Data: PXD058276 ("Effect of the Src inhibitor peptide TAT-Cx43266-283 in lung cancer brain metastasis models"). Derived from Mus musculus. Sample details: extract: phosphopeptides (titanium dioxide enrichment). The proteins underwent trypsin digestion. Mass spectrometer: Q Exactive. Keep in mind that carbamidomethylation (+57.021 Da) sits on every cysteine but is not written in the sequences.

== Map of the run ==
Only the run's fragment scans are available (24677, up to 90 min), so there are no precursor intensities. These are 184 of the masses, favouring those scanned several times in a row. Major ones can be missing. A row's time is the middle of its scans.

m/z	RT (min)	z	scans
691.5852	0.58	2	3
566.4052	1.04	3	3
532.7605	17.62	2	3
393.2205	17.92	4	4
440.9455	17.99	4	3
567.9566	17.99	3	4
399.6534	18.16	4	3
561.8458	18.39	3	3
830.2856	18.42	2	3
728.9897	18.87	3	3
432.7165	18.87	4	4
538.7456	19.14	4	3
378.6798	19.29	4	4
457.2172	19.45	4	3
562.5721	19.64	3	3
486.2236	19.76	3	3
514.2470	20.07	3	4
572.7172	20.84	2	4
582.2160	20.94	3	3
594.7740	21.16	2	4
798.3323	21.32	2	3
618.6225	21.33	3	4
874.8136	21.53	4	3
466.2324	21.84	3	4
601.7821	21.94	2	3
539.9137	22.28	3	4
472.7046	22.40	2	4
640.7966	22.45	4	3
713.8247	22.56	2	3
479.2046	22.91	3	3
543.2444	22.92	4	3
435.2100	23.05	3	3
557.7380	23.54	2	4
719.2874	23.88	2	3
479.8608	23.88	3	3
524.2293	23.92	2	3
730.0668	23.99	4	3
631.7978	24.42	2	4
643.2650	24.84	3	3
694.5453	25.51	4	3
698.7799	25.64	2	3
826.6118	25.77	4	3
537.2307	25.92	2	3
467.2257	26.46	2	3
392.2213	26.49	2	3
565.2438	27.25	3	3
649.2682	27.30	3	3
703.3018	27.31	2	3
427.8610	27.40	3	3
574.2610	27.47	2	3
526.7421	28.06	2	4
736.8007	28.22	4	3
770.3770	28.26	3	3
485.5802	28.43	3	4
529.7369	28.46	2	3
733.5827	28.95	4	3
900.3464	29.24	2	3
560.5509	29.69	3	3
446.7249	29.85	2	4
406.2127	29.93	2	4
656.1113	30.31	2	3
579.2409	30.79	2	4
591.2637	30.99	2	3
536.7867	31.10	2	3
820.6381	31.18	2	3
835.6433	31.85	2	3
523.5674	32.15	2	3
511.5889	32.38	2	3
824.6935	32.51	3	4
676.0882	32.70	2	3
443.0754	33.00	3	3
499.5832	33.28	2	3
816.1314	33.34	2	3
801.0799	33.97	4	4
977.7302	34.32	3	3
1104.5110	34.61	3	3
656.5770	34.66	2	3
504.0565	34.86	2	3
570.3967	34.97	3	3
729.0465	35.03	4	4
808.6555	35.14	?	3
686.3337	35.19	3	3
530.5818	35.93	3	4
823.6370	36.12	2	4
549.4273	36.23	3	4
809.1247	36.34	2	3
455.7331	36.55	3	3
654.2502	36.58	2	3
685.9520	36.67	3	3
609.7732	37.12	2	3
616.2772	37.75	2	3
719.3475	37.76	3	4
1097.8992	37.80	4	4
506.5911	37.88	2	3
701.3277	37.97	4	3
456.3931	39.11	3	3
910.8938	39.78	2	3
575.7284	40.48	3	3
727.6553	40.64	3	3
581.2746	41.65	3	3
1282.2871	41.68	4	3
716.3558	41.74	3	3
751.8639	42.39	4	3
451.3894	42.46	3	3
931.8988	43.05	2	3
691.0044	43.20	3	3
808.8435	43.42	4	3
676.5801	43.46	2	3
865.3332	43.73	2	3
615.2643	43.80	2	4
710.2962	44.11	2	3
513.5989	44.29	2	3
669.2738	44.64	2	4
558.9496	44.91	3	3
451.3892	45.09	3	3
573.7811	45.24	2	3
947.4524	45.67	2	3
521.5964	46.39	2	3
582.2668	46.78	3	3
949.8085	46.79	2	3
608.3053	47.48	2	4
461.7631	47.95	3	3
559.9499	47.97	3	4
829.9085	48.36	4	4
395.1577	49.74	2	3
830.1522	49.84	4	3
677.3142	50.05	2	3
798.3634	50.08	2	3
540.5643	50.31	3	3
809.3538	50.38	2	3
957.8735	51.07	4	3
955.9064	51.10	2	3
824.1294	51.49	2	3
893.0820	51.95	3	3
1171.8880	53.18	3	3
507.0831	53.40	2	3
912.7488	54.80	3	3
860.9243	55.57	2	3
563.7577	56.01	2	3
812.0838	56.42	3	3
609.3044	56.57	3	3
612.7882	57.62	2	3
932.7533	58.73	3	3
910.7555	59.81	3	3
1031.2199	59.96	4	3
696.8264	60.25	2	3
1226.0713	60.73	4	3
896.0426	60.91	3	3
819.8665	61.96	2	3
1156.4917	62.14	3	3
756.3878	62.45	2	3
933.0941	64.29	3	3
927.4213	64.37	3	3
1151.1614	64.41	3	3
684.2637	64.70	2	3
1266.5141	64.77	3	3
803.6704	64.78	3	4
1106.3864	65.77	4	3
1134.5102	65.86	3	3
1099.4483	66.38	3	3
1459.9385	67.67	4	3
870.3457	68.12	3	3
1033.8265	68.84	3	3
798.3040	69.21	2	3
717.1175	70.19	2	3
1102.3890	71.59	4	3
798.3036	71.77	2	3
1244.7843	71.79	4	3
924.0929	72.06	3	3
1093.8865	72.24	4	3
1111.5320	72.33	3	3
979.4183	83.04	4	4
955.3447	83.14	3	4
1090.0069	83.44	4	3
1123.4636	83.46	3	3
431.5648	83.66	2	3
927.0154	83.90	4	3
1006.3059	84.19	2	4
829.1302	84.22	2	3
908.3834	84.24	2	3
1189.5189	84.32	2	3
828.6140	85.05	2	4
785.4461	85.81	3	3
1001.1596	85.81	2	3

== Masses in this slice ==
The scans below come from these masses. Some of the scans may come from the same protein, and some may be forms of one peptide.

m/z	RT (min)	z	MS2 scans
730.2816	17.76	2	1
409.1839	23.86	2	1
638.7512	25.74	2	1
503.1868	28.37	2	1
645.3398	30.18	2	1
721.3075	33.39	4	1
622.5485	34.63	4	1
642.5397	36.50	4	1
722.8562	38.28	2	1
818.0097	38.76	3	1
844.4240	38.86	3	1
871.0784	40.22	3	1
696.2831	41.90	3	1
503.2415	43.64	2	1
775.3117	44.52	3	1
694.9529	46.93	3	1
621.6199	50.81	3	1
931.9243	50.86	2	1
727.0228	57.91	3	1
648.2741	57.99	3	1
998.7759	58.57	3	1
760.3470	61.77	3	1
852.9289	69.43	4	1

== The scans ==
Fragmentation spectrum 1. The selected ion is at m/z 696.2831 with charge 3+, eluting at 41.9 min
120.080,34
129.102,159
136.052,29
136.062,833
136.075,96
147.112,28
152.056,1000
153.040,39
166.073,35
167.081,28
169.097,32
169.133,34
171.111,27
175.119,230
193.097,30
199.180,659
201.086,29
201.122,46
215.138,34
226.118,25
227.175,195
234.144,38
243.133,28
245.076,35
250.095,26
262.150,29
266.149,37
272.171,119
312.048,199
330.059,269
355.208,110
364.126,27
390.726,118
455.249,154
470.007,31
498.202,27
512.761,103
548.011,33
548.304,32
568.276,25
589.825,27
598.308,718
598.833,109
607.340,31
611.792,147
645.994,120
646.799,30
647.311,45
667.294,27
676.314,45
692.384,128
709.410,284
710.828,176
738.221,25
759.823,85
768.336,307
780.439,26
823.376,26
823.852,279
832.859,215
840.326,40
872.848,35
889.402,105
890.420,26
Annotation:
y1 +R	175.119
y2 +P	272.171
y6	709.410
y6(2+)	355.208
y7 +A	780.439
y7(2+)	390.726
y8(2+) +E	455.249
y9(2+) +D	512.761
b2 +LL	227.175
y6-NH3	692.384
y10-H2O(2+)	568.276
y11-H3PO4(2+)	611.792
y12-H3PO4(2+)	676.314
a2	199.180
APP internal	266.149
Possible peptides:
  LLEDS[Phospho]ES[Phospho]EDEAPPSRPR - almost certain
Source protein: Splicing factor YJU2 (Yju2, Q9D6J3)

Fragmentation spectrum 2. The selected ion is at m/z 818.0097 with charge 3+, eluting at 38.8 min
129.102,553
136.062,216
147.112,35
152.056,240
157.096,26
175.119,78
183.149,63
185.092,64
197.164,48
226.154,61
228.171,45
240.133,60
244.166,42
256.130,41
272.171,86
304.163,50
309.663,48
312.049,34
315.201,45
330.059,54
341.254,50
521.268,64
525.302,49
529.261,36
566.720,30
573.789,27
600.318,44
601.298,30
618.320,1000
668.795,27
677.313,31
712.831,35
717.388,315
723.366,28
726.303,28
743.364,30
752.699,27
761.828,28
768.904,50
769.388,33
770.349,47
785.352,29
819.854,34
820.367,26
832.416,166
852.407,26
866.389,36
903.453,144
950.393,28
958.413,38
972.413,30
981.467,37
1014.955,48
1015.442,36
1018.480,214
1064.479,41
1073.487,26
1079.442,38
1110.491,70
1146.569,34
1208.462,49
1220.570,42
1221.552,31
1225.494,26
Annotation:
y1 +R	175.119
y5	521.268
y6 +P	618.320
y6(2+)	309.663
y7 +V	717.388
y8 +D	832.416
y9 +A	903.453
y10 +D	1018.480
y11 +K	1146.569
y11(2+)	573.789
b2 +KV	228.171
b3 +L	341.254
y6-NH3	601.298
y16-H3PO4(2+)	866.389
b5-H3PO4	525.302
b8-H3PO4	950.393
b10-H3PO4	1208.462
b12-H3PO4(2+)	726.303
precursor-H3PO4(3+)	785.352
PGT internal	256.130
Possible peptides:
  KVLS[Phospho]DS[Phospho]EEEEKDADVPGTSTR - almost certain
Source protein: PH-interacting protein (Phip, Q8VDD9)

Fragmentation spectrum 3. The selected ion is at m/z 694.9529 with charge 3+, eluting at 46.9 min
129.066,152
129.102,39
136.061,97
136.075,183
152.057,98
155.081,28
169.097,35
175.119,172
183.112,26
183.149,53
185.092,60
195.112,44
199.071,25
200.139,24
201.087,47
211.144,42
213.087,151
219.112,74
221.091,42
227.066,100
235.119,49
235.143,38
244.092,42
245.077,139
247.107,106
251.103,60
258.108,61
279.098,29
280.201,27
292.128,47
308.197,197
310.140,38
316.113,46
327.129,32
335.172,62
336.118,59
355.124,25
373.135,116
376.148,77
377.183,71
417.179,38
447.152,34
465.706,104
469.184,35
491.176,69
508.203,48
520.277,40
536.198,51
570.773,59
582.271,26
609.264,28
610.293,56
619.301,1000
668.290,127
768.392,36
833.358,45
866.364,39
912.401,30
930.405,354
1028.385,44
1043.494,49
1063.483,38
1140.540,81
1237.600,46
Annotation:
y1 +R	175.119
y8	1028.385
y11(2+) +PPL	668.290
b2 +GA	129.066
b3 +E	258.108
b4 +D	373.135
b5 +Y	536.198
y5-H3PO4	609.264
y7-H3PO4	833.358
y7-H3PO4(2+)	417.179
y8-H3PO4	930.405
y8-H3PO4(2+)	465.706
y9-H3PO4	1043.494
y10-H3PO4	1140.540
y10-H3PO4(2+)	570.773
y11-H3PO4	1237.600
y11-H3PO4(2+)	619.301
b4-H2O	355.124
a5	508.203
PL-CO internal	183.149
PD-CO internal	185.092
PP internal	195.112
AE internal	201.087
PL internal	211.144
PD internal	213.087
ED-H2O internal	227.066
PH internal	235.119
ED internal	245.077
SY internal	251.103
DY internal	279.098
PPL internal	308.197
PDP internal	310.140
AED internal	316.113
DYP internal	376.148
DYPD internal	491.176
PDPPL internal	520.277
Y immonium	136.075
Possible peptides:
  GAEDYPDPPLPHSYS[Phospho]SDR - about even
  GAEDYPDPPLPHS[Phospho]YSSDR - less likely
  GAEDYPDPPLPHSYSS[Phospho]DR - less likely
These differ only in where the modification sits.
Source protein: Sorbin and SH3 domain-containing protein 2 (Sorbs2, Q3UTJ2)

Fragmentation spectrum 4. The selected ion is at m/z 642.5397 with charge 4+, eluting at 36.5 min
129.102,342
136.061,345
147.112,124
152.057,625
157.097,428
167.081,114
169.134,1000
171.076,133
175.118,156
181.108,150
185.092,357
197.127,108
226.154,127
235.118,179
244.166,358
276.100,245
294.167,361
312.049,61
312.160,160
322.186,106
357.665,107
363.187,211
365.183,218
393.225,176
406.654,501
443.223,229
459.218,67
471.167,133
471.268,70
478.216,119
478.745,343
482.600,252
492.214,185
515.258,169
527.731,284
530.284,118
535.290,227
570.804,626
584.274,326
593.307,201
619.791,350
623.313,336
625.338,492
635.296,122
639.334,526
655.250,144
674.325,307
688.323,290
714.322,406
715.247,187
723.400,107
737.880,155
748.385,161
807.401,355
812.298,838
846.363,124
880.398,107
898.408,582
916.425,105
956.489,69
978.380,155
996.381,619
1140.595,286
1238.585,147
Annotation:
y1 +K	147.112
y2 +P	244.166
y6	715.247
y7 +P	812.298
y7(2+)	406.654
y9 +PS	996.381
b2 +RH	294.167
b7	846.363
b8(2+) +H	492.214
b9(2+) +A	527.731
b10(2+) +L	584.274
b11 +A	1238.585
b11(2+)	619.791
b12(2+) +H	688.323
b12(3+)	459.218
y1-H2O	129.102
y2-H2O	226.154
y3-H3PO4(2+)	157.097
y7-H3PO4	714.322
y7-H3PO4(2+)	357.665
y9-H3PO4	898.408
y9-H2O	978.380
b3-H3PO4	363.187
b6-H3PO4	635.296
b7-H3PO4	748.385
b8-H3PO4(2+)	443.223
b9-H3PO4	956.489
b9-H3PO4(2+)	478.745
b10-H3PO4(2+)	535.290
b11-H3PO4	1140.595
b11-H3PO4(2+)	570.804
b12-H3PO4(2+)	639.334
PS-H2O internal	167.081
PV-CO internal	169.134
PS internal	185.092
PV internal	197.127
HP internal	235.118
LHA internal	322.186
HALA internal	393.225
Possible peptides:
  RHS[Phospho]ASNLHALAHPVPSPGSCS[Phospho]PK - more likely than not
  RHSAS[Phospho]NLHALAHPVPSPGSCS[Phospho]PK - less likely
These differ only in where the modification sits.
Source protein: mRNA decay activator protein ZFP36L2 (Zfp36l2, P23949)

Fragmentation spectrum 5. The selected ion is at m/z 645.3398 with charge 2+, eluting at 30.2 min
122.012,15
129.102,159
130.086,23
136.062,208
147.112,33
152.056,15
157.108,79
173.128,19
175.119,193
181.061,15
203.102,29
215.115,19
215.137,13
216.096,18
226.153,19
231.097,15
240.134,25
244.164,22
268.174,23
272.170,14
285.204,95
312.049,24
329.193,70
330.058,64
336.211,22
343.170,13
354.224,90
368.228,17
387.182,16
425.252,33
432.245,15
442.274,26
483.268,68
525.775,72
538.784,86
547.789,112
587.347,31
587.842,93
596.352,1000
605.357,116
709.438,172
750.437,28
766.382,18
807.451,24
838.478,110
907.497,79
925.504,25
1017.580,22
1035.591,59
Annotation:
y1 +R	175.119
y4 +GPL	442.274
y7 +PAV	709.438
y8 +E	838.478
b2 +RK	285.204
y1-H2O	157.108
y3-NH3	368.228
y4-NH3	425.252
y9-H3PO4	907.497
y10-H3PO4	1035.591
b2-NH3	268.174
b3-H3PO4	354.224
b4-H3PO4	483.268
b7-H3PO4	750.437
b8-H3PO4	807.451
b10-H3PO4	1017.580
precursor-H3PO4(2+)	596.352
Possible peptides:
  RKS[Phospho]EPAVGPLR - almost certain
Source protein: Sorbin and SH3 domain-containing protein 2 (Sorbs2, Q3UTJ2)

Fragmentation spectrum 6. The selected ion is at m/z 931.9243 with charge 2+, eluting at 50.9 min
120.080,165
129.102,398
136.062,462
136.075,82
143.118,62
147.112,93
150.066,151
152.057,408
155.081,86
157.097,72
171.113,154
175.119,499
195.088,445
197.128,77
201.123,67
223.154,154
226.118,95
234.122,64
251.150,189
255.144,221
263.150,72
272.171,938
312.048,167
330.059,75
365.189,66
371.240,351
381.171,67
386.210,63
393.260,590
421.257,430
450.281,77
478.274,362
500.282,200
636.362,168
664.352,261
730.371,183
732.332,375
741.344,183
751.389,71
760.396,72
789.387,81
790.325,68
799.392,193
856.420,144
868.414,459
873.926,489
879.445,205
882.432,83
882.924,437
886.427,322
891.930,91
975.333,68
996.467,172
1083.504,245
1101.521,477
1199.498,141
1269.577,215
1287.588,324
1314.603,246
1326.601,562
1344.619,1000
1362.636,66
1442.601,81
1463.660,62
Annotation:
y1 +R	175.119
y2 +P	272.171
y3 +V	371.240
y4 +E	500.282
y6 +TE	730.371
y10	1199.498
y12 +GW	1442.601
y13(2+) +H	790.325
b2 +GL	171.113
b4 +LH	421.257
b5 +G	478.274
b6 +W	664.352
b7 +S	751.389
b8 +Q	879.445
y2-NH3	255.144
y7-H3PO4	799.392
y8-H3PO4	886.427
y10-H3PO4	1101.521
y11-H3PO4	1287.588
y12-H3PO4	1344.619
y13-H3PO4(2+)	741.344
a2	143.118
a4	393.260
a5	450.281
a6	636.362
HG internal	195.088
VP internal	197.128
LH-CO internal	223.154
LH internal	251.150
Possible peptides:
  GLLHGWSQSS[Phospho]TEEVPR - more likely than not
  GLLHGWSQS[Phospho]STEEVPR - less likely
These differ only in where the modification sits.
Source protein: Sorbin and SH3 domain-containing protein 2 (Sorbs2, Q3UTJ2)

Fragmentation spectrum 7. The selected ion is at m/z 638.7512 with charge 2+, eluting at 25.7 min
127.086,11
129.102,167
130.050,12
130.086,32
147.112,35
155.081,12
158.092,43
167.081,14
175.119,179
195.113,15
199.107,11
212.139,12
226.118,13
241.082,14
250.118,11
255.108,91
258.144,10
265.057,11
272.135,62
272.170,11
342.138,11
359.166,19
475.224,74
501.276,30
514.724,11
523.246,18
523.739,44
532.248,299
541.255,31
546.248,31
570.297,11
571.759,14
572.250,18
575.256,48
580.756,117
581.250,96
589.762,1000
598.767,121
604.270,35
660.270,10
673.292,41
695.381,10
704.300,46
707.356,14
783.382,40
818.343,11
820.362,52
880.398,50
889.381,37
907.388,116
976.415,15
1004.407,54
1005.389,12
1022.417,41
Annotation:
y1 +R	175.119
y4 +NGE	475.224
y5 +E	604.270
b2 +DR	272.135
b3 +S	359.166
y1-NH3	158.092
y6-H3PO4	673.292
y7-H3PO4	820.362
y8-H3PO4	907.388
y9-H3PO4(2+)	532.248
b2-NH3	255.108
b3-NH3	342.138
b5-H3PO4	575.256
b6-H3PO4	704.300
b7-H3PO4	818.343
b9-H3PO4	1004.407
precursor-H3PO4(2+)	589.762
Possible peptides:
  DRSFS[Phospho]ENGER - almost certain
Source protein: mRNA decay activator protein ZFP36L2 (Zfp36l2, P23949)

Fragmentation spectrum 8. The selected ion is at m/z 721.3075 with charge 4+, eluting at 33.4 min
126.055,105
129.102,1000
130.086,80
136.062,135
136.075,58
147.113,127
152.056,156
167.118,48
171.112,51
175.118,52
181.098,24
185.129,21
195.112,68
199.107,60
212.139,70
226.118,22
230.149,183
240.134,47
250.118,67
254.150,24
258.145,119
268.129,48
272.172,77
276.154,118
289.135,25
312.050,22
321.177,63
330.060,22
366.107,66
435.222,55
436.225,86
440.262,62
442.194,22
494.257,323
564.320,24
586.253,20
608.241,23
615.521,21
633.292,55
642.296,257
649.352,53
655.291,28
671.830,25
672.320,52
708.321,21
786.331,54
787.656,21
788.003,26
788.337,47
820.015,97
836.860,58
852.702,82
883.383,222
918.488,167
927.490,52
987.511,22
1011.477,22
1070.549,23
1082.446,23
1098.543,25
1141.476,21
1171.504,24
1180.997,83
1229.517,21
Annotation:
y1 +K	147.113
y2 +E	276.154
y5 +SYE	655.291
y6 +M	786.331
y7 +P	883.383
y7(2+)	442.194
y8 +K	1011.477
y9 +C	1171.504
y9(2+)	586.253
y13(2+)	836.860
b2 +TK	230.149
y1-H2O	129.102
y1-NH3	130.086
y2-H2O	258.145
y19-H3PO4(2+)	1180.997
y20-H3PO4(2+)	1229.517
b2-H2O	212.139
Y immonium	136.075
Possible peptides:
  TKPPPTYES[Phospho]EEEDKCKPMSYEEK - more likely than not
  TKPPPT[Phospho]YESEEEDKCKPMSYEEK - less likely
These differ only in where the modification sits.
Source protein: Bromodomain-containing protein 4 (Brd4, Q9ESU6)

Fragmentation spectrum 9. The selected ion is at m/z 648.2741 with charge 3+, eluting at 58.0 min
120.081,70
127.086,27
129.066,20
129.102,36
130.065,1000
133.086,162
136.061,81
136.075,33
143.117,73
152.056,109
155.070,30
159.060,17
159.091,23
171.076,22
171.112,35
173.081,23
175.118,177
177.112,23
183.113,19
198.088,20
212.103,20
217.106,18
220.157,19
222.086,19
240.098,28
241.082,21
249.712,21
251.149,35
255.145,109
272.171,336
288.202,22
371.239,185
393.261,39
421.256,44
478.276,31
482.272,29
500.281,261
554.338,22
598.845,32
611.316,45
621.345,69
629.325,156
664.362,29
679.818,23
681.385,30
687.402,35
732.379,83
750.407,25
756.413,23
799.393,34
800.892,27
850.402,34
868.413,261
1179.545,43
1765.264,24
Annotation:
y1 +R	175.118
y2 +P	272.171
y3 +V	371.239
y4 +E	500.281
y5 +E	629.325
b2 +GL	171.112
b4 +LH	421.256
b5 +G	478.276
b6 +W	664.362
y2-NH3	255.145
y4-H2O	482.272
y5-H2O	611.316
y7-H3PO4	799.393
a2	143.117
a4	393.261
W immonium	159.091
Possible peptides:
  GLLHGWS[Phospho]QSS[Phospho]TEEVPR - about even
  GLLHGWSQS[Phospho]S[Phospho]TEEVPR - less likely
  GLLHGWS[Phospho]QS[Phospho]STEEVPR - less likely
  GLLHGWS[Phospho]QSST[Phospho]EEVPR - less likely
These differ only in where the modification sits.
Source protein: Sorbin and SH3 domain-containing protein 2 (Sorbs2, Q3UTJ2)

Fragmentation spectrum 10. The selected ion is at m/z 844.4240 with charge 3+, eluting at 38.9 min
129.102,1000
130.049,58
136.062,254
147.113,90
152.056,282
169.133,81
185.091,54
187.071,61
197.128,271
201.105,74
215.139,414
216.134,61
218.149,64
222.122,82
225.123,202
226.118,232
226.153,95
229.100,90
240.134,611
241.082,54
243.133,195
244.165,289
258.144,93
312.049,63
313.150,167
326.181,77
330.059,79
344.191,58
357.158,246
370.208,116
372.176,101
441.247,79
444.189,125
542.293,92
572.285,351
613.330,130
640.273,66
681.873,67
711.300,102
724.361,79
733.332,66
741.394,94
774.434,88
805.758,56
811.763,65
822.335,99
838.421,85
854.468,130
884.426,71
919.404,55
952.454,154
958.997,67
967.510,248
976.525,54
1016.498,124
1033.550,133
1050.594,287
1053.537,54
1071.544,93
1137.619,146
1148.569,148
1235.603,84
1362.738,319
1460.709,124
Annotation:
y1 +K	147.113
y2 +P	244.165
y6	640.273
y7 +A	711.300
y9 +IQ	952.454
y11 +PV	1148.569
y12 +S	1235.603
y14 +PQ	1460.709
y16(2+) +SK	838.421
y19(2+) +PMQ	1016.498
b2 +EL	243.133
b3 +E	372.176
b9	1071.544
y1-H2O	129.102
y2-H2O	226.153
y4-H3PO4	370.208
y5-H3PO4	441.247
y6-H3PO4	542.293
y7-H3PO4	613.330
y8-H3PO4	741.394
y8-NH3	822.335
y9-H3PO4	854.468
y11-H3PO4	1050.594
y12-H3PO4	1137.619
y14-H3PO4	1362.738
y14-H3PO4(2+)	681.873
y19-H3PO4(2+)	967.510
b2-H2O	225.123
b9-H2O	1053.537
a2	215.139
precursor-H3PO4(3+)	811.763
PV-CO internal	169.133
SP internal	185.091
PV internal	197.128
PM-CO internal	201.105
SK internal	216.134
PQ internal	226.118
PM internal	229.100
EK-H2O internal	240.134
EK internal	258.144
PQS internal	313.150
QSK-H2O internal	326.181
QSK internal	344.191
PMQ internal	357.158
PMQS internal	444.189
PMQSK internal	572.285
Possible peptides:
  ELEKPMQSKPQSPVIQATAGS[Phospho]PK - almost certain
Source protein: Brefeldin A-inhibited guanine nucleotide-exchange protein 2 (Arfgef2, A2A5R2)

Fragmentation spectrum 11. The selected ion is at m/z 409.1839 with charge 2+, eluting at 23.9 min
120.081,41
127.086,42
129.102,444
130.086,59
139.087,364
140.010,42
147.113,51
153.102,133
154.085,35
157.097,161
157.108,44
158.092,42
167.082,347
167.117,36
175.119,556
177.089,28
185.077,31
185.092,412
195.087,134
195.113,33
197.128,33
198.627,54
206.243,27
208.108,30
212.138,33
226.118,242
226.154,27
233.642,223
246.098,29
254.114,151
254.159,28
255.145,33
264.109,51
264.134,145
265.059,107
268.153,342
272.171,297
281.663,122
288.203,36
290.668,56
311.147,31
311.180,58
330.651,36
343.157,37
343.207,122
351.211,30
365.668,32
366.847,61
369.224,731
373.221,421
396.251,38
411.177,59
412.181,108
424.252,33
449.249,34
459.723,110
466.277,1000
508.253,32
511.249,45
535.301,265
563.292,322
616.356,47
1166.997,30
Annotation:
y1 +R	175.119
y2 +P	272.171
y3 +P	369.224
y4 +P	466.277
y4(2+)	233.642
y6(2+) +PS[Phospho]	365.668
b2 +SP	185.092
y1-H2O	157.108
y1-NH3	158.092
y2-H2O	254.159
y2-NH3	255.145
y4-NH3	449.249
y5-H3PO4	535.301
y5-H3PO4(2+)	268.153
b2-H2O	167.082
b3-H3PO4	254.114
a2	157.097
PP-CO internal	167.117
PP internal	195.113
PS[Phospho] internal	265.059
Possible peptides:
  SPS[Phospho]PPPR - almost certain
Source protein: a variant or close relative of Sorbin and SH3 domain-containing protein 2 (Sorbs2, Q3UTJ2)

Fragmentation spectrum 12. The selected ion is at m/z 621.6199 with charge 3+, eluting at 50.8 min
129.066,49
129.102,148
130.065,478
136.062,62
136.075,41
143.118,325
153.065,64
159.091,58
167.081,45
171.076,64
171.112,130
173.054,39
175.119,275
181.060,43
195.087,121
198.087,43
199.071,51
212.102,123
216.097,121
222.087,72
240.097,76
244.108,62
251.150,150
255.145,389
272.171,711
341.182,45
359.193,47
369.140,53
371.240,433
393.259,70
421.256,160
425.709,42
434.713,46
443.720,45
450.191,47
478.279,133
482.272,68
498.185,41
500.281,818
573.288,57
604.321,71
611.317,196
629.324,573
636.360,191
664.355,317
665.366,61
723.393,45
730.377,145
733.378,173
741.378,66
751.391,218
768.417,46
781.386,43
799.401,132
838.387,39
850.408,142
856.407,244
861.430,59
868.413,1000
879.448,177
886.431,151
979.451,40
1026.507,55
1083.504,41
Annotation:
y1 +R	175.119
y2 +P	272.171
y3 +V	371.240
y4 +E	500.281
y5 +E	629.324
y6 +T	730.377
b2 +GL	171.112
b4 +LH	421.256
b5 +G	478.279
b6 +W	664.355
b7 +S	751.391
b8 +Q	879.448
y2-NH3	255.145
y4-H2O	482.272
y5-H2O	611.317
y7-H3PO4	799.401
y8-H3PO4	886.431
y8-H3PO4(2+)	443.720
b7-H2O	733.378
b8-H2O	861.430
a2	143.118
a4	393.259
a6	636.360
a7	723.393
HG internal	195.087
SQ-H2O internal	198.087
SQ internal	216.097
GW internal	244.108
LH internal	251.150
W immonium	159.091
Possible peptides:
  GLLHGWSQSS[Phospho]TEEVPR - highly likely
  GLLHGWSQS[Phospho]STEEVPR - less likely
These differ only in where the modification sits.
Source protein: Sorbin and SH3 domain-containing protein 2 (Sorbs2, Q3UTJ2)

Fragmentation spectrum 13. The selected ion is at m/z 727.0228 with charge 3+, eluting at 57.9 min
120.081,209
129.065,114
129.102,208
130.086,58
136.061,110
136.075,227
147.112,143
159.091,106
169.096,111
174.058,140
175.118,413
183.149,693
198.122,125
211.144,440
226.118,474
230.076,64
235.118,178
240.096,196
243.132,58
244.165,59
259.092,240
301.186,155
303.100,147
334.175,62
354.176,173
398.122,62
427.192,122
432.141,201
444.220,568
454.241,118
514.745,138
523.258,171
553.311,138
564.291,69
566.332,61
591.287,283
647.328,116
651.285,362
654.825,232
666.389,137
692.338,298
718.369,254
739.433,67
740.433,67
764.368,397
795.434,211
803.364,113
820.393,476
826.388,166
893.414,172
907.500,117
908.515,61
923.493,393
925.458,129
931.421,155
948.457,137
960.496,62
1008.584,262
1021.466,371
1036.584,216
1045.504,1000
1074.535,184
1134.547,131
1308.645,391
Annotation:
y1 +R	175.118
y4 +PGD	444.220
y5 +F	591.287
y6 +T	692.338
y7 +Q	820.393
y8 +Q	948.457
y9 +P	1045.504
y9(2+)	523.258
b5	651.285
b6 +L	764.368
b7 +E	893.414
b8 +Q	1021.466
b9 +L	1134.547
y4-NH3	427.192
y7-NH3	803.364
y8-NH3	931.421
y9-NH3(2+)	514.745
b2-NH3(2+)	120.081
b4-H3PO4	454.241
b5-H3PO4	553.311
b6-H3PO4	666.389
b7-H3PO4	795.434
b8-H3PO4	923.493
b9-H3PO4	1036.584
LP-CO internal	183.149
PQ-CO internal	198.122
LP internal	211.144
PQ internal	226.118
LE internal	243.132
PQQ internal	354.176
Possible peptides:
  RVS[Phospho]EVLEQLPQQTFPGDR - almost certain
Source protein: Natural killer cell receptor 2B4 (Cd244, Q07763)

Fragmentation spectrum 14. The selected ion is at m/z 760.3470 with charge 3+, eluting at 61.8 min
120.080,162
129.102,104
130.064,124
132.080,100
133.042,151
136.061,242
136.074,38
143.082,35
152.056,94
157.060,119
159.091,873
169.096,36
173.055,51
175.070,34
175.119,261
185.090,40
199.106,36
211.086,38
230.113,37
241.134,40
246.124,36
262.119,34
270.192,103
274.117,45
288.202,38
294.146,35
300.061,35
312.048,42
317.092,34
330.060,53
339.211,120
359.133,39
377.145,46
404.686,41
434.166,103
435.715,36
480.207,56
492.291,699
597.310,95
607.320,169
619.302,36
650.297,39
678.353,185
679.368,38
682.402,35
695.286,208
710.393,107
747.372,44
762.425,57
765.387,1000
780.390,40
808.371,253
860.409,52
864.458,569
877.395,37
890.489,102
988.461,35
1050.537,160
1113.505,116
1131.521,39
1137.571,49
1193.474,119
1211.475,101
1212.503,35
Annotation:
y1 +R	175.119
y2 +L	288.202
y4 +GF	492.291
y5 +D	607.320
y6 +A	678.353
y7 +S	765.387
y8 +V	864.458
y9 +W	1050.537
y10 +S	1137.571
b2 +RL	270.192
b6	695.286
b7 +L	808.371
b7(2+)	404.686
y7-H2O	747.372
b3-H3PO4	339.211
b6-H3PO4	597.310
b7-H3PO4	710.393
b8-H3PO4(2+)	435.715
b11-H3PO4	1131.521
b11-H2O	1211.475
SS-H2O internal	157.060
DG internal	173.055
SS internal	175.070
SW-CO internal	246.124
SW internal	274.117
F immonium	120.080
C(cam) immonium	133.042
W immonium	159.091
Possible peptides:
  RLS[Phospho]GSNLCSSSWVSADGFLR - more likely than not
  RLSGS[Phospho]NLCSSSWVSADGFLR - less likely
These differ only in where the modification sits.
Source protein: Pre-mRNA-processing factor 40 homolog A (Prpf40a, Q9R1C7)

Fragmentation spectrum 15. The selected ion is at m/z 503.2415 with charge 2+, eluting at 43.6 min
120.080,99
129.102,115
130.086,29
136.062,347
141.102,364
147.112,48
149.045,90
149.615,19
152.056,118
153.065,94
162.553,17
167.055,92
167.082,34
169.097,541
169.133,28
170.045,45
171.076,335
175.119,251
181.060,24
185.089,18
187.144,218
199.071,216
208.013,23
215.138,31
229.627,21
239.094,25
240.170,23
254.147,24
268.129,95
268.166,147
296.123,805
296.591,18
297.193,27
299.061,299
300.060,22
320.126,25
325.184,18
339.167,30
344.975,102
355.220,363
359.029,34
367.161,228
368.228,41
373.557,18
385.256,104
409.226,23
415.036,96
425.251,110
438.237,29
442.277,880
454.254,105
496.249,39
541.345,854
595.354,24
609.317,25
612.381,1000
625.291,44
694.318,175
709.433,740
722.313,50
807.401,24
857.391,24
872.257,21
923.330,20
Against scan 5, this peptide measures about 284.20 Da lighter. Shared peaks include scan 5's y1, y4 and y7.
Annotation:
y1 +R	175.119
y3 +PL	385.256
y4 +G	442.277
y5 +V	541.345
y6 +A	612.381
y7 +P	709.433
y7(2+)	355.220
y3-NH3	368.228
y4-NH3	425.251
y6-NH3	595.354
b2-H3PO4	199.071
b3-H3PO4	296.123
b4-H3PO4	367.161
precursor-H3PO4(2+)	454.254
PA-CO internal	141.102
PA internal	169.097
PAV internal	268.166
PAVG internal	325.184
Possible peptides:
  S[Phospho]EPAVGPLR - almost certain
Source protein: Sorbin and SH3 domain-containing protein 2 (Sorbs2, Q3UTJ2)

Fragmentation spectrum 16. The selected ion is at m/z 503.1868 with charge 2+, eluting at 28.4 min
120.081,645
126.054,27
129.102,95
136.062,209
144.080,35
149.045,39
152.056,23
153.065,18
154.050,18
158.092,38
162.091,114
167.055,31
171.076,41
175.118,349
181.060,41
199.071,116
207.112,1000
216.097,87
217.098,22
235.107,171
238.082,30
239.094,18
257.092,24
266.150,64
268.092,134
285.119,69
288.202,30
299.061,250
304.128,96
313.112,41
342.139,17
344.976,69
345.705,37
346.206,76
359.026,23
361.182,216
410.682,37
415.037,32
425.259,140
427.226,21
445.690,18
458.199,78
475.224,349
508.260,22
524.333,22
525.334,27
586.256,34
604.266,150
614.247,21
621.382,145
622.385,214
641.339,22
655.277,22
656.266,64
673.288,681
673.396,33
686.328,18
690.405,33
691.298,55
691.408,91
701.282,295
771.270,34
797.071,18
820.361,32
Compared with scan 7, this peptide measures about 271.13 Da lighter. Shared peaks include scan 7's y1, y4 and y5.
Annotation:
y1 +R	175.118
y3 +GE	361.182
y4 +N	475.224
y5 +E	604.266
y6 +S[Phospho]	771.270
b2 +SF	235.107
y1-NH3	158.092
y4-NH3	458.199
y5-H2O	586.256
y6-H3PO4	673.288
y7-H3PO4	820.361
y7-H3PO4(2+)	410.682
b2-H2O	217.098
b3-H3PO4	304.128
a2	207.112
F immonium	120.081
Possible peptides:
  SFS[Phospho]ENGER - almost certain
Source protein: mRNA decay activator protein ZFP36L2 (Zfp36l2, P23949)

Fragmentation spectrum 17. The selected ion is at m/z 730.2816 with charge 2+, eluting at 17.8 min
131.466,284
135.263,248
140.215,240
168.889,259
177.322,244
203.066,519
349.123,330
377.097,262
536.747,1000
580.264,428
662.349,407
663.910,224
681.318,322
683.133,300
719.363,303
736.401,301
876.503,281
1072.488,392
Annotation:
y5	662.349
b2 +SD	203.066
y9-H3PO4	1072.488
y9-H3PO4(2+)	536.747
y10-H3PO4(2+)	580.264
Possible peptides:
  SDSPES[Phospho]DTEREK - highly likely
Source protein: Pre-mRNA-processing factor 40 homolog A (Prpf40a, Q9R1C7)

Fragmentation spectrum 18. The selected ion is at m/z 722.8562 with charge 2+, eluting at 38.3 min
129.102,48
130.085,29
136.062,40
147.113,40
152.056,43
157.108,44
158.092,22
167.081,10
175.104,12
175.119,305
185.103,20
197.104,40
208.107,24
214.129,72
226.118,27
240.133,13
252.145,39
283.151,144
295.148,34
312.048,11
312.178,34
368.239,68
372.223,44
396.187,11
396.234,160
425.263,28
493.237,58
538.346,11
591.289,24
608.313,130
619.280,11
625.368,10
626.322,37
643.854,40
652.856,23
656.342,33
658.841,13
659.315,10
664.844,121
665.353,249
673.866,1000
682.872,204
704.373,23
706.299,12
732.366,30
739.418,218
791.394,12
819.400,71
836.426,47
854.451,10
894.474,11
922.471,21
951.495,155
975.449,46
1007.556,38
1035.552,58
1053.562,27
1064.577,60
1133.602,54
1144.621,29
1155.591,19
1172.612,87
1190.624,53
Annotation:
y1 +R	175.119
y2 +H	312.178
y3 +L	425.263
y4 +I	538.346
y5 +S	625.368
y6 +N	739.418
y7 +D	854.451
y8 +P	951.495
y9 +L	1064.577
b2 +RG	214.129
b6	706.299
y1-H2O	157.108
y1-NH3	158.092
y2-NH3	295.148
y7-H2O	836.426
y10-H3PO4	1133.602
y11-H3PO4	1190.624
b2-NH3	197.104
b3-H3PO4	283.151
b4-H3PO4	396.234
b6-H3PO4	608.313
b9-H3PO4	922.471
b10-H3PO4	1035.552
b11-H3PO4	1172.612
precursor-H3PO4(2+)	673.866
Possible peptides:
  RGS[Phospho]LPDNSILHR - almost certain
Source protein: Sorbin and SH3 domain-containing protein 2 (Sorbs2, Q3UTJ2)

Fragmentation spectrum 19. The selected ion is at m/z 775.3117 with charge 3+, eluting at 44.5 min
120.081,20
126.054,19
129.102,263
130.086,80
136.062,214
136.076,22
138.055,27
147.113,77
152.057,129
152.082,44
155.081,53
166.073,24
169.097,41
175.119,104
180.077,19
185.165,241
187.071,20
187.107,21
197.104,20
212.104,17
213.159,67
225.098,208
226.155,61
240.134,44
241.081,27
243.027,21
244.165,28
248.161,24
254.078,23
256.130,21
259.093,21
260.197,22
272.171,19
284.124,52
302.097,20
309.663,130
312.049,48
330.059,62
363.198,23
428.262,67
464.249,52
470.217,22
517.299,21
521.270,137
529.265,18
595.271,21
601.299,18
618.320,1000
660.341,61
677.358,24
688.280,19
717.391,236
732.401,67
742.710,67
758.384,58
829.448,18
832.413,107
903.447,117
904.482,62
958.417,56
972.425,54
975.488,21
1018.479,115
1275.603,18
Compared with scan 2, the neutral mass is about 128.09 Da lighter. Shared peaks include scan 2's y1, y5, y6, y6(2+), y7, y8, y9 and y10. Moved by the same mass: that scan's b3 to 213.159 (b2 here).
Annotation:
y1 +R	175.119
y3 +ST	363.198
y4 +T	464.249
y5 +G	521.270
y6 +P	618.320
y6(2+)	309.663
y7 +V	717.391
y8 +D	832.413
y9 +A	903.447
y10 +D	1018.479
y12 +EK	1275.603
b2 +VL	213.159
y6-NH3	601.299
a2	185.165
PG internal	155.081
DA internal	187.071
EE-H2O internal	241.081
PGT internal	256.130
EE internal	259.093
DAD internal	302.097
Possible peptides:
  VLS[Phospho]DS[Phospho]EEEEKDADVPGTSTR - almost certain
Source protein: PH-interacting protein (Phip, Q8VDD9)

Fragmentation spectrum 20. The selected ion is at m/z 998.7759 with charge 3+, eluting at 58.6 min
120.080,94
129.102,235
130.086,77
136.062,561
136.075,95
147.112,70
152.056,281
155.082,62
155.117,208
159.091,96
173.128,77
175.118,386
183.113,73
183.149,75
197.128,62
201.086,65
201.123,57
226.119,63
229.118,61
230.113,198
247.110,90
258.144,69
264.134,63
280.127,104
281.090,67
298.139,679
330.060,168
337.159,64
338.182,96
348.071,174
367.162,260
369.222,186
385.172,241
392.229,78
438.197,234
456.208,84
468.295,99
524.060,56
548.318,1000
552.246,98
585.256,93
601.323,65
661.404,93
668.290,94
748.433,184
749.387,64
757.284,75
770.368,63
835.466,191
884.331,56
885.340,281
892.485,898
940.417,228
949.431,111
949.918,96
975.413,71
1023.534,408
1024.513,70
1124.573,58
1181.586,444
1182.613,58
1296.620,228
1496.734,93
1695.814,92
Annotation:
y1 +R	175.118
y2 +Y	338.182
y4 +PL	548.318
y5 +I	661.404
y6 +S	748.433
y7 +S	835.466
y8 +G	892.485
y9 +M	1023.534
y10 +T	1124.573
y11 +G	1181.586
y12 +D	1296.620
y14 +SL	1496.734
y16 +AQ	1695.814
b2 +S[Phospho]L	281.090
b2-H3PO4	183.113
b3-H3PO4	298.139
b4-H3PO4	385.172
b5-H3PO4	456.208
b6-H3PO4	585.256
SL-CO internal	173.128
AE internal	201.086
SL internal	201.123
LD internal	229.118
QHA internal	337.159
Y immonium	136.075
Possible peptides:
  S[Phospho]LDSAETYSQHAQSLDGTMGSSIPLYR - about even
  SLDSAETYS[Phospho]QHAQSLDGTMGSSIPLYR - less likely
  SLDS[Phospho]AETYSQHAQSLDGTMGSSIPLYR - less likely
  SLDSAET[Phospho]YSQHAQSLDGTMGSSIPLYR - less likely
These differ only in where the modification sits.
Source protein: Sorbin and SH3 domain-containing protein 2 (Sorbs2, Q3UTJ2)

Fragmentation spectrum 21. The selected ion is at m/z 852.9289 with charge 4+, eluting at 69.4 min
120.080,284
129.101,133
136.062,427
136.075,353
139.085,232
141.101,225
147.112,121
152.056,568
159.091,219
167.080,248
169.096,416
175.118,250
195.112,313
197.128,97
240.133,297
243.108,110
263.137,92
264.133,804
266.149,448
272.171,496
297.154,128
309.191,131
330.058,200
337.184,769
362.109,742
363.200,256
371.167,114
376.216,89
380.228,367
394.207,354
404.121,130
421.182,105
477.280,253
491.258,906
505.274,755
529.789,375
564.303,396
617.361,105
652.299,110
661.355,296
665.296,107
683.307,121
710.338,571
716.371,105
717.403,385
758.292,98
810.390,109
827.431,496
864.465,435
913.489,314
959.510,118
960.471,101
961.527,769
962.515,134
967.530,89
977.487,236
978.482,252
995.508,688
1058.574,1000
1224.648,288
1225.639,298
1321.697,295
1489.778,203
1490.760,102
Annotation:
y1 +R	175.118
y2 +P	272.171
y6	717.403
y7 +F	864.465
y8 +P	961.527
y9 +P	1058.574
y9(2+)	529.789
y12(2+) +PPS[Phospho]	710.338
b2 +NQ	243.108
b3 +Q	371.167
y10-H3PO4(2+)	564.303
y11-H3PO4	1224.648
y12-H3PO4	1321.697
y12-H3PO4(2+)	661.355
y14-H3PO4	1489.778
y18-H3PO4(2+)	913.489
b6-NH3	652.299
b10-H2O	977.487
PAA internal	240.133
PAP internal	266.149
PAQ internal	297.154
PPAA internal	337.184
PPS[Phospho] internal	362.109
PAPP internal	363.200
PPAQ internal	394.207
PPPAQ internal	491.258
PPAAPA internal	505.274
F immonium	120.080
Possible peptides:
  NQQQGLTGPAPPPAQPPAAPAPPS[Phospho]PPFGFQLPR - highly likely
Source protein: mRNA decay activator protein ZFP36L2 (Zfp36l2, P23949)

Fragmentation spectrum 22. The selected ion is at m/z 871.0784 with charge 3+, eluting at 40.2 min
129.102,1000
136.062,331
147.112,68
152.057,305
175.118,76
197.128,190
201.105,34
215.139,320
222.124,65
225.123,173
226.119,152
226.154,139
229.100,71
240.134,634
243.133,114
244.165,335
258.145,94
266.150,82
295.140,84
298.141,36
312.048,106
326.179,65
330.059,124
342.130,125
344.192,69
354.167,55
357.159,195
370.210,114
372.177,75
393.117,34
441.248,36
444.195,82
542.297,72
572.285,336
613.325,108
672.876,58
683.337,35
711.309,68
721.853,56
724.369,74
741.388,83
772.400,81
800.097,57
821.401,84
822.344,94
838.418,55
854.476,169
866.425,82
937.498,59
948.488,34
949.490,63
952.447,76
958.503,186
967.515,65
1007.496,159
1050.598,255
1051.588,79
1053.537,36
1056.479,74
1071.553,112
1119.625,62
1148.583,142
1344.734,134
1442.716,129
Against scan 10, this peptide measures about 79.96 Da heavier. The peaks in common include scan 10's b2, b3, b9, y1, y2, y7, y9 and y11. Shifted by that mass, divided by the ion's charge: that scan's y19(2+) to 1056.479.
Annotation:
y1 +K	147.112
y2 +P	244.165
y7	711.309
y9 +IQ	952.447
y11 +PV	1148.583
y19(2+)	1056.479
b2 +EL	243.133
b3 +E	372.177
b9	1071.553
y1-H2O	129.102
y2-H2O	226.154
y4-H3PO4	370.210
y5-H3PO4	441.248
y6-H3PO4	542.297
y7-H3PO4	613.325
y8-H3PO4	741.388
y8-NH3	822.344
y9-H3PO4	854.476
y11-H3PO4	1050.598
y14-H3PO4	1442.716
y14-H3PO4(2+)	721.853
y19-H3PO4(2+)	1007.496
b2-H2O	225.123
b3-H2O	354.167
b9-H2O	1053.537
b12-H3PO4(2+)	683.337
b14-H2O(2+)	821.401
b17-H3PO4(2+)	937.498
a2	215.139
precursor-H3PO4(3+)	838.418
QSK internal	344.192
PMQ internal	357.159
PQS[Phospho] internal	393.117
PMQSK internal	572.285
Possible peptides:
  ELEKPMQSKPQS[Phospho]PVIQATAGS[Phospho]PK - almost certain
Source protein: Brefeldin A-inhibited guanine nucleotide-exchange protein 2 (Arfgef2, A2A5R2)

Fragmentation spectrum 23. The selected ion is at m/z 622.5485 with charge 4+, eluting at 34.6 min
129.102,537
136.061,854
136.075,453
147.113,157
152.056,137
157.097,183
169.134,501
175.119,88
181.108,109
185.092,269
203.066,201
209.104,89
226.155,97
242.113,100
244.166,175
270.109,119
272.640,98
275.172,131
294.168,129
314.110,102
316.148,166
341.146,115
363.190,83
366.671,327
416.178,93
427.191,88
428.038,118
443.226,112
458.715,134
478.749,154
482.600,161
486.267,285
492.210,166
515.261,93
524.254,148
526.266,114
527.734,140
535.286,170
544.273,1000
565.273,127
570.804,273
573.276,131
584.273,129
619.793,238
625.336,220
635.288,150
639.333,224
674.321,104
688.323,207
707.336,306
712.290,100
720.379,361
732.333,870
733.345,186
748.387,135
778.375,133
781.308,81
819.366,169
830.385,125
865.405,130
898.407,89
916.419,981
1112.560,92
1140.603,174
Annotation:
y1 +K	147.113
y2 +P	244.166
y6	635.288
y7 +P	732.333
y7(2+)	366.671
y8 +S	819.366
y9 +P	916.419
y9(2+)	458.715
b2 +RH	294.168
b8(2+)	492.210
b9(2+) +A	527.734
b10(2+) +L	584.273
b11(2+) +A	619.793
b12(2+) +H	688.323
y1-H2O	129.102
y2-H2O	226.155
y3-H2O(2+)	157.097
y9-H2O	898.407
b3-H3PO4	363.190
b7-H3PO4	748.387
b8-H3PO4(2+)	443.226
b9-H3PO4(2+)	478.749
b10-H3PO4(2+)	535.286
b11-H3PO4	1140.603
b11-H3PO4(2+)	570.804
b12-H3PO4(2+)	639.333
HA-CO internal	181.108
PS internal	185.092
HA internal	209.104
SPG internal	242.113
Possible peptides:
  RHS[Phospho]ASNLHALAHPVPSPGSCSPK - more likely than not
  RHSAS[Phospho]NLHALAHPVPSPGSCSPK - less likely
These differ only in where the modification sits.
Source protein: mRNA decay activator protein ZFP36L2 (Zfp36l2, P23949)

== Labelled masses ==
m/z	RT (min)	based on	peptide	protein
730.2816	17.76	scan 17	SDSPES[Phospho]DTEREK	Prpf40a
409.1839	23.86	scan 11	SPS[Phospho]PPPR	a variant or close relative of Sorbs2
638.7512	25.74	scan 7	DRSFS[Phospho]ENGER	Zfp36l2
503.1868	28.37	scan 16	SFS[Phospho]ENGER	Zfp36l2
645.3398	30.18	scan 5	RKS[Phospho]EPAVGPLR	Sorbs2
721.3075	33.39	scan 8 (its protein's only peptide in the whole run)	TKPPPTYES[Phospho]EEEDKCKPMSYEEK (site uncertain)	Brd4 (rests on one peptide)
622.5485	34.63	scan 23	RHS[Phospho]ASNLHALAHPVPSPGSCSPK (site uncertain)	Zfp36l2
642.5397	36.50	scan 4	RHS[Phospho]ASNLHALAHPVPSPGSCS[Phospho]PK (site uncertain)	Zfp36l2
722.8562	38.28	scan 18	RGS[Phospho]LPDNSILHR	Sorbs2
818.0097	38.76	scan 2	KVLS[Phospho]DS[Phospho]EEEEKDADVPGTSTR	Phip
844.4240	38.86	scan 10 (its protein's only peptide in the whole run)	ELEKPMQSKPQSPVIQATAGS[Phospho]PK	Arfgef2 (rests on one peptide)
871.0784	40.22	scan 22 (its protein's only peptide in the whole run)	ELEKPMQSKPQS[Phospho]PVIQATAGS[Phospho]PK	Arfgef2 (rests on one peptide)
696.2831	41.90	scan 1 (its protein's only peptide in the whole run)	LLEDS[Phospho]ES[Phospho]EDEAPPSRPR	Yju2 (rests on one peptide)
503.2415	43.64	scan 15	S[Phospho]EPAVGPLR	Sorbs2
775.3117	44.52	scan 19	VLS[Phospho]DS[Phospho]EEEEKDADVPGTSTR	Phip
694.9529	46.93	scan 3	GAEDYPDPPLPHSYS[Phospho]SDR (site uncertain)	Sorbs2
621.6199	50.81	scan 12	GLLHGWSQSS[Phospho]TEEVPR (site uncertain)	Sorbs2
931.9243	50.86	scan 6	GLLHGWSQSS[Phospho]TEEVPR (site uncertain)	Sorbs2
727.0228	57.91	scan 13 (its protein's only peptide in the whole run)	RVS[Phospho]EVLEQLPQQTFPGDR	Cd244 (rests on one peptide)
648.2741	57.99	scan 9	GLLHGWS[Phospho]QSS[Phospho]TEEVPR (site uncertain)	Sorbs2
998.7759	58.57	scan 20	S[Phospho]LDSAETYSQHAQSLDGTMGSSIPLYR (site uncertain)	Sorbs2
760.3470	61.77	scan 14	RLS[Phospho]GSNLCSSSWVSADGFLR (site uncertain)	Prpf40a
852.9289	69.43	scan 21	NQQQGLTGPAPPPAQPPAAPAPPS[Phospho]PPFGFQLPR	Zfp36l2

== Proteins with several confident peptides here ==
- Scans 2 and 19: 2 peptides of PH-interacting protein (Phip, Q8VDD9). These scans cover residues 1278-1298 of its 1821 residues.
- Scans 3, 5, 6, 9, 11, 12, 15, 18 and 20: 7 peptides of Sorbin and SH3 domain-containing protein 2 (Sorbs2, Q3UTJ2) or of its close relatives.
- Scans 4, 7, 16, 21 and 23: 4 peptides of mRNA decay activator protein ZFP36L2 (Zfp36l2, P23949). These scans cover residues 55-77, 123-132 and 393-425 of its 484 residues.
- Scans 14 and 17: 2 peptides of Pre-mRNA-processing factor 40 homolog A (Prpf40a, Q9R1C7). These scans cover residues 32-51 and 879-890 of its 953 residues.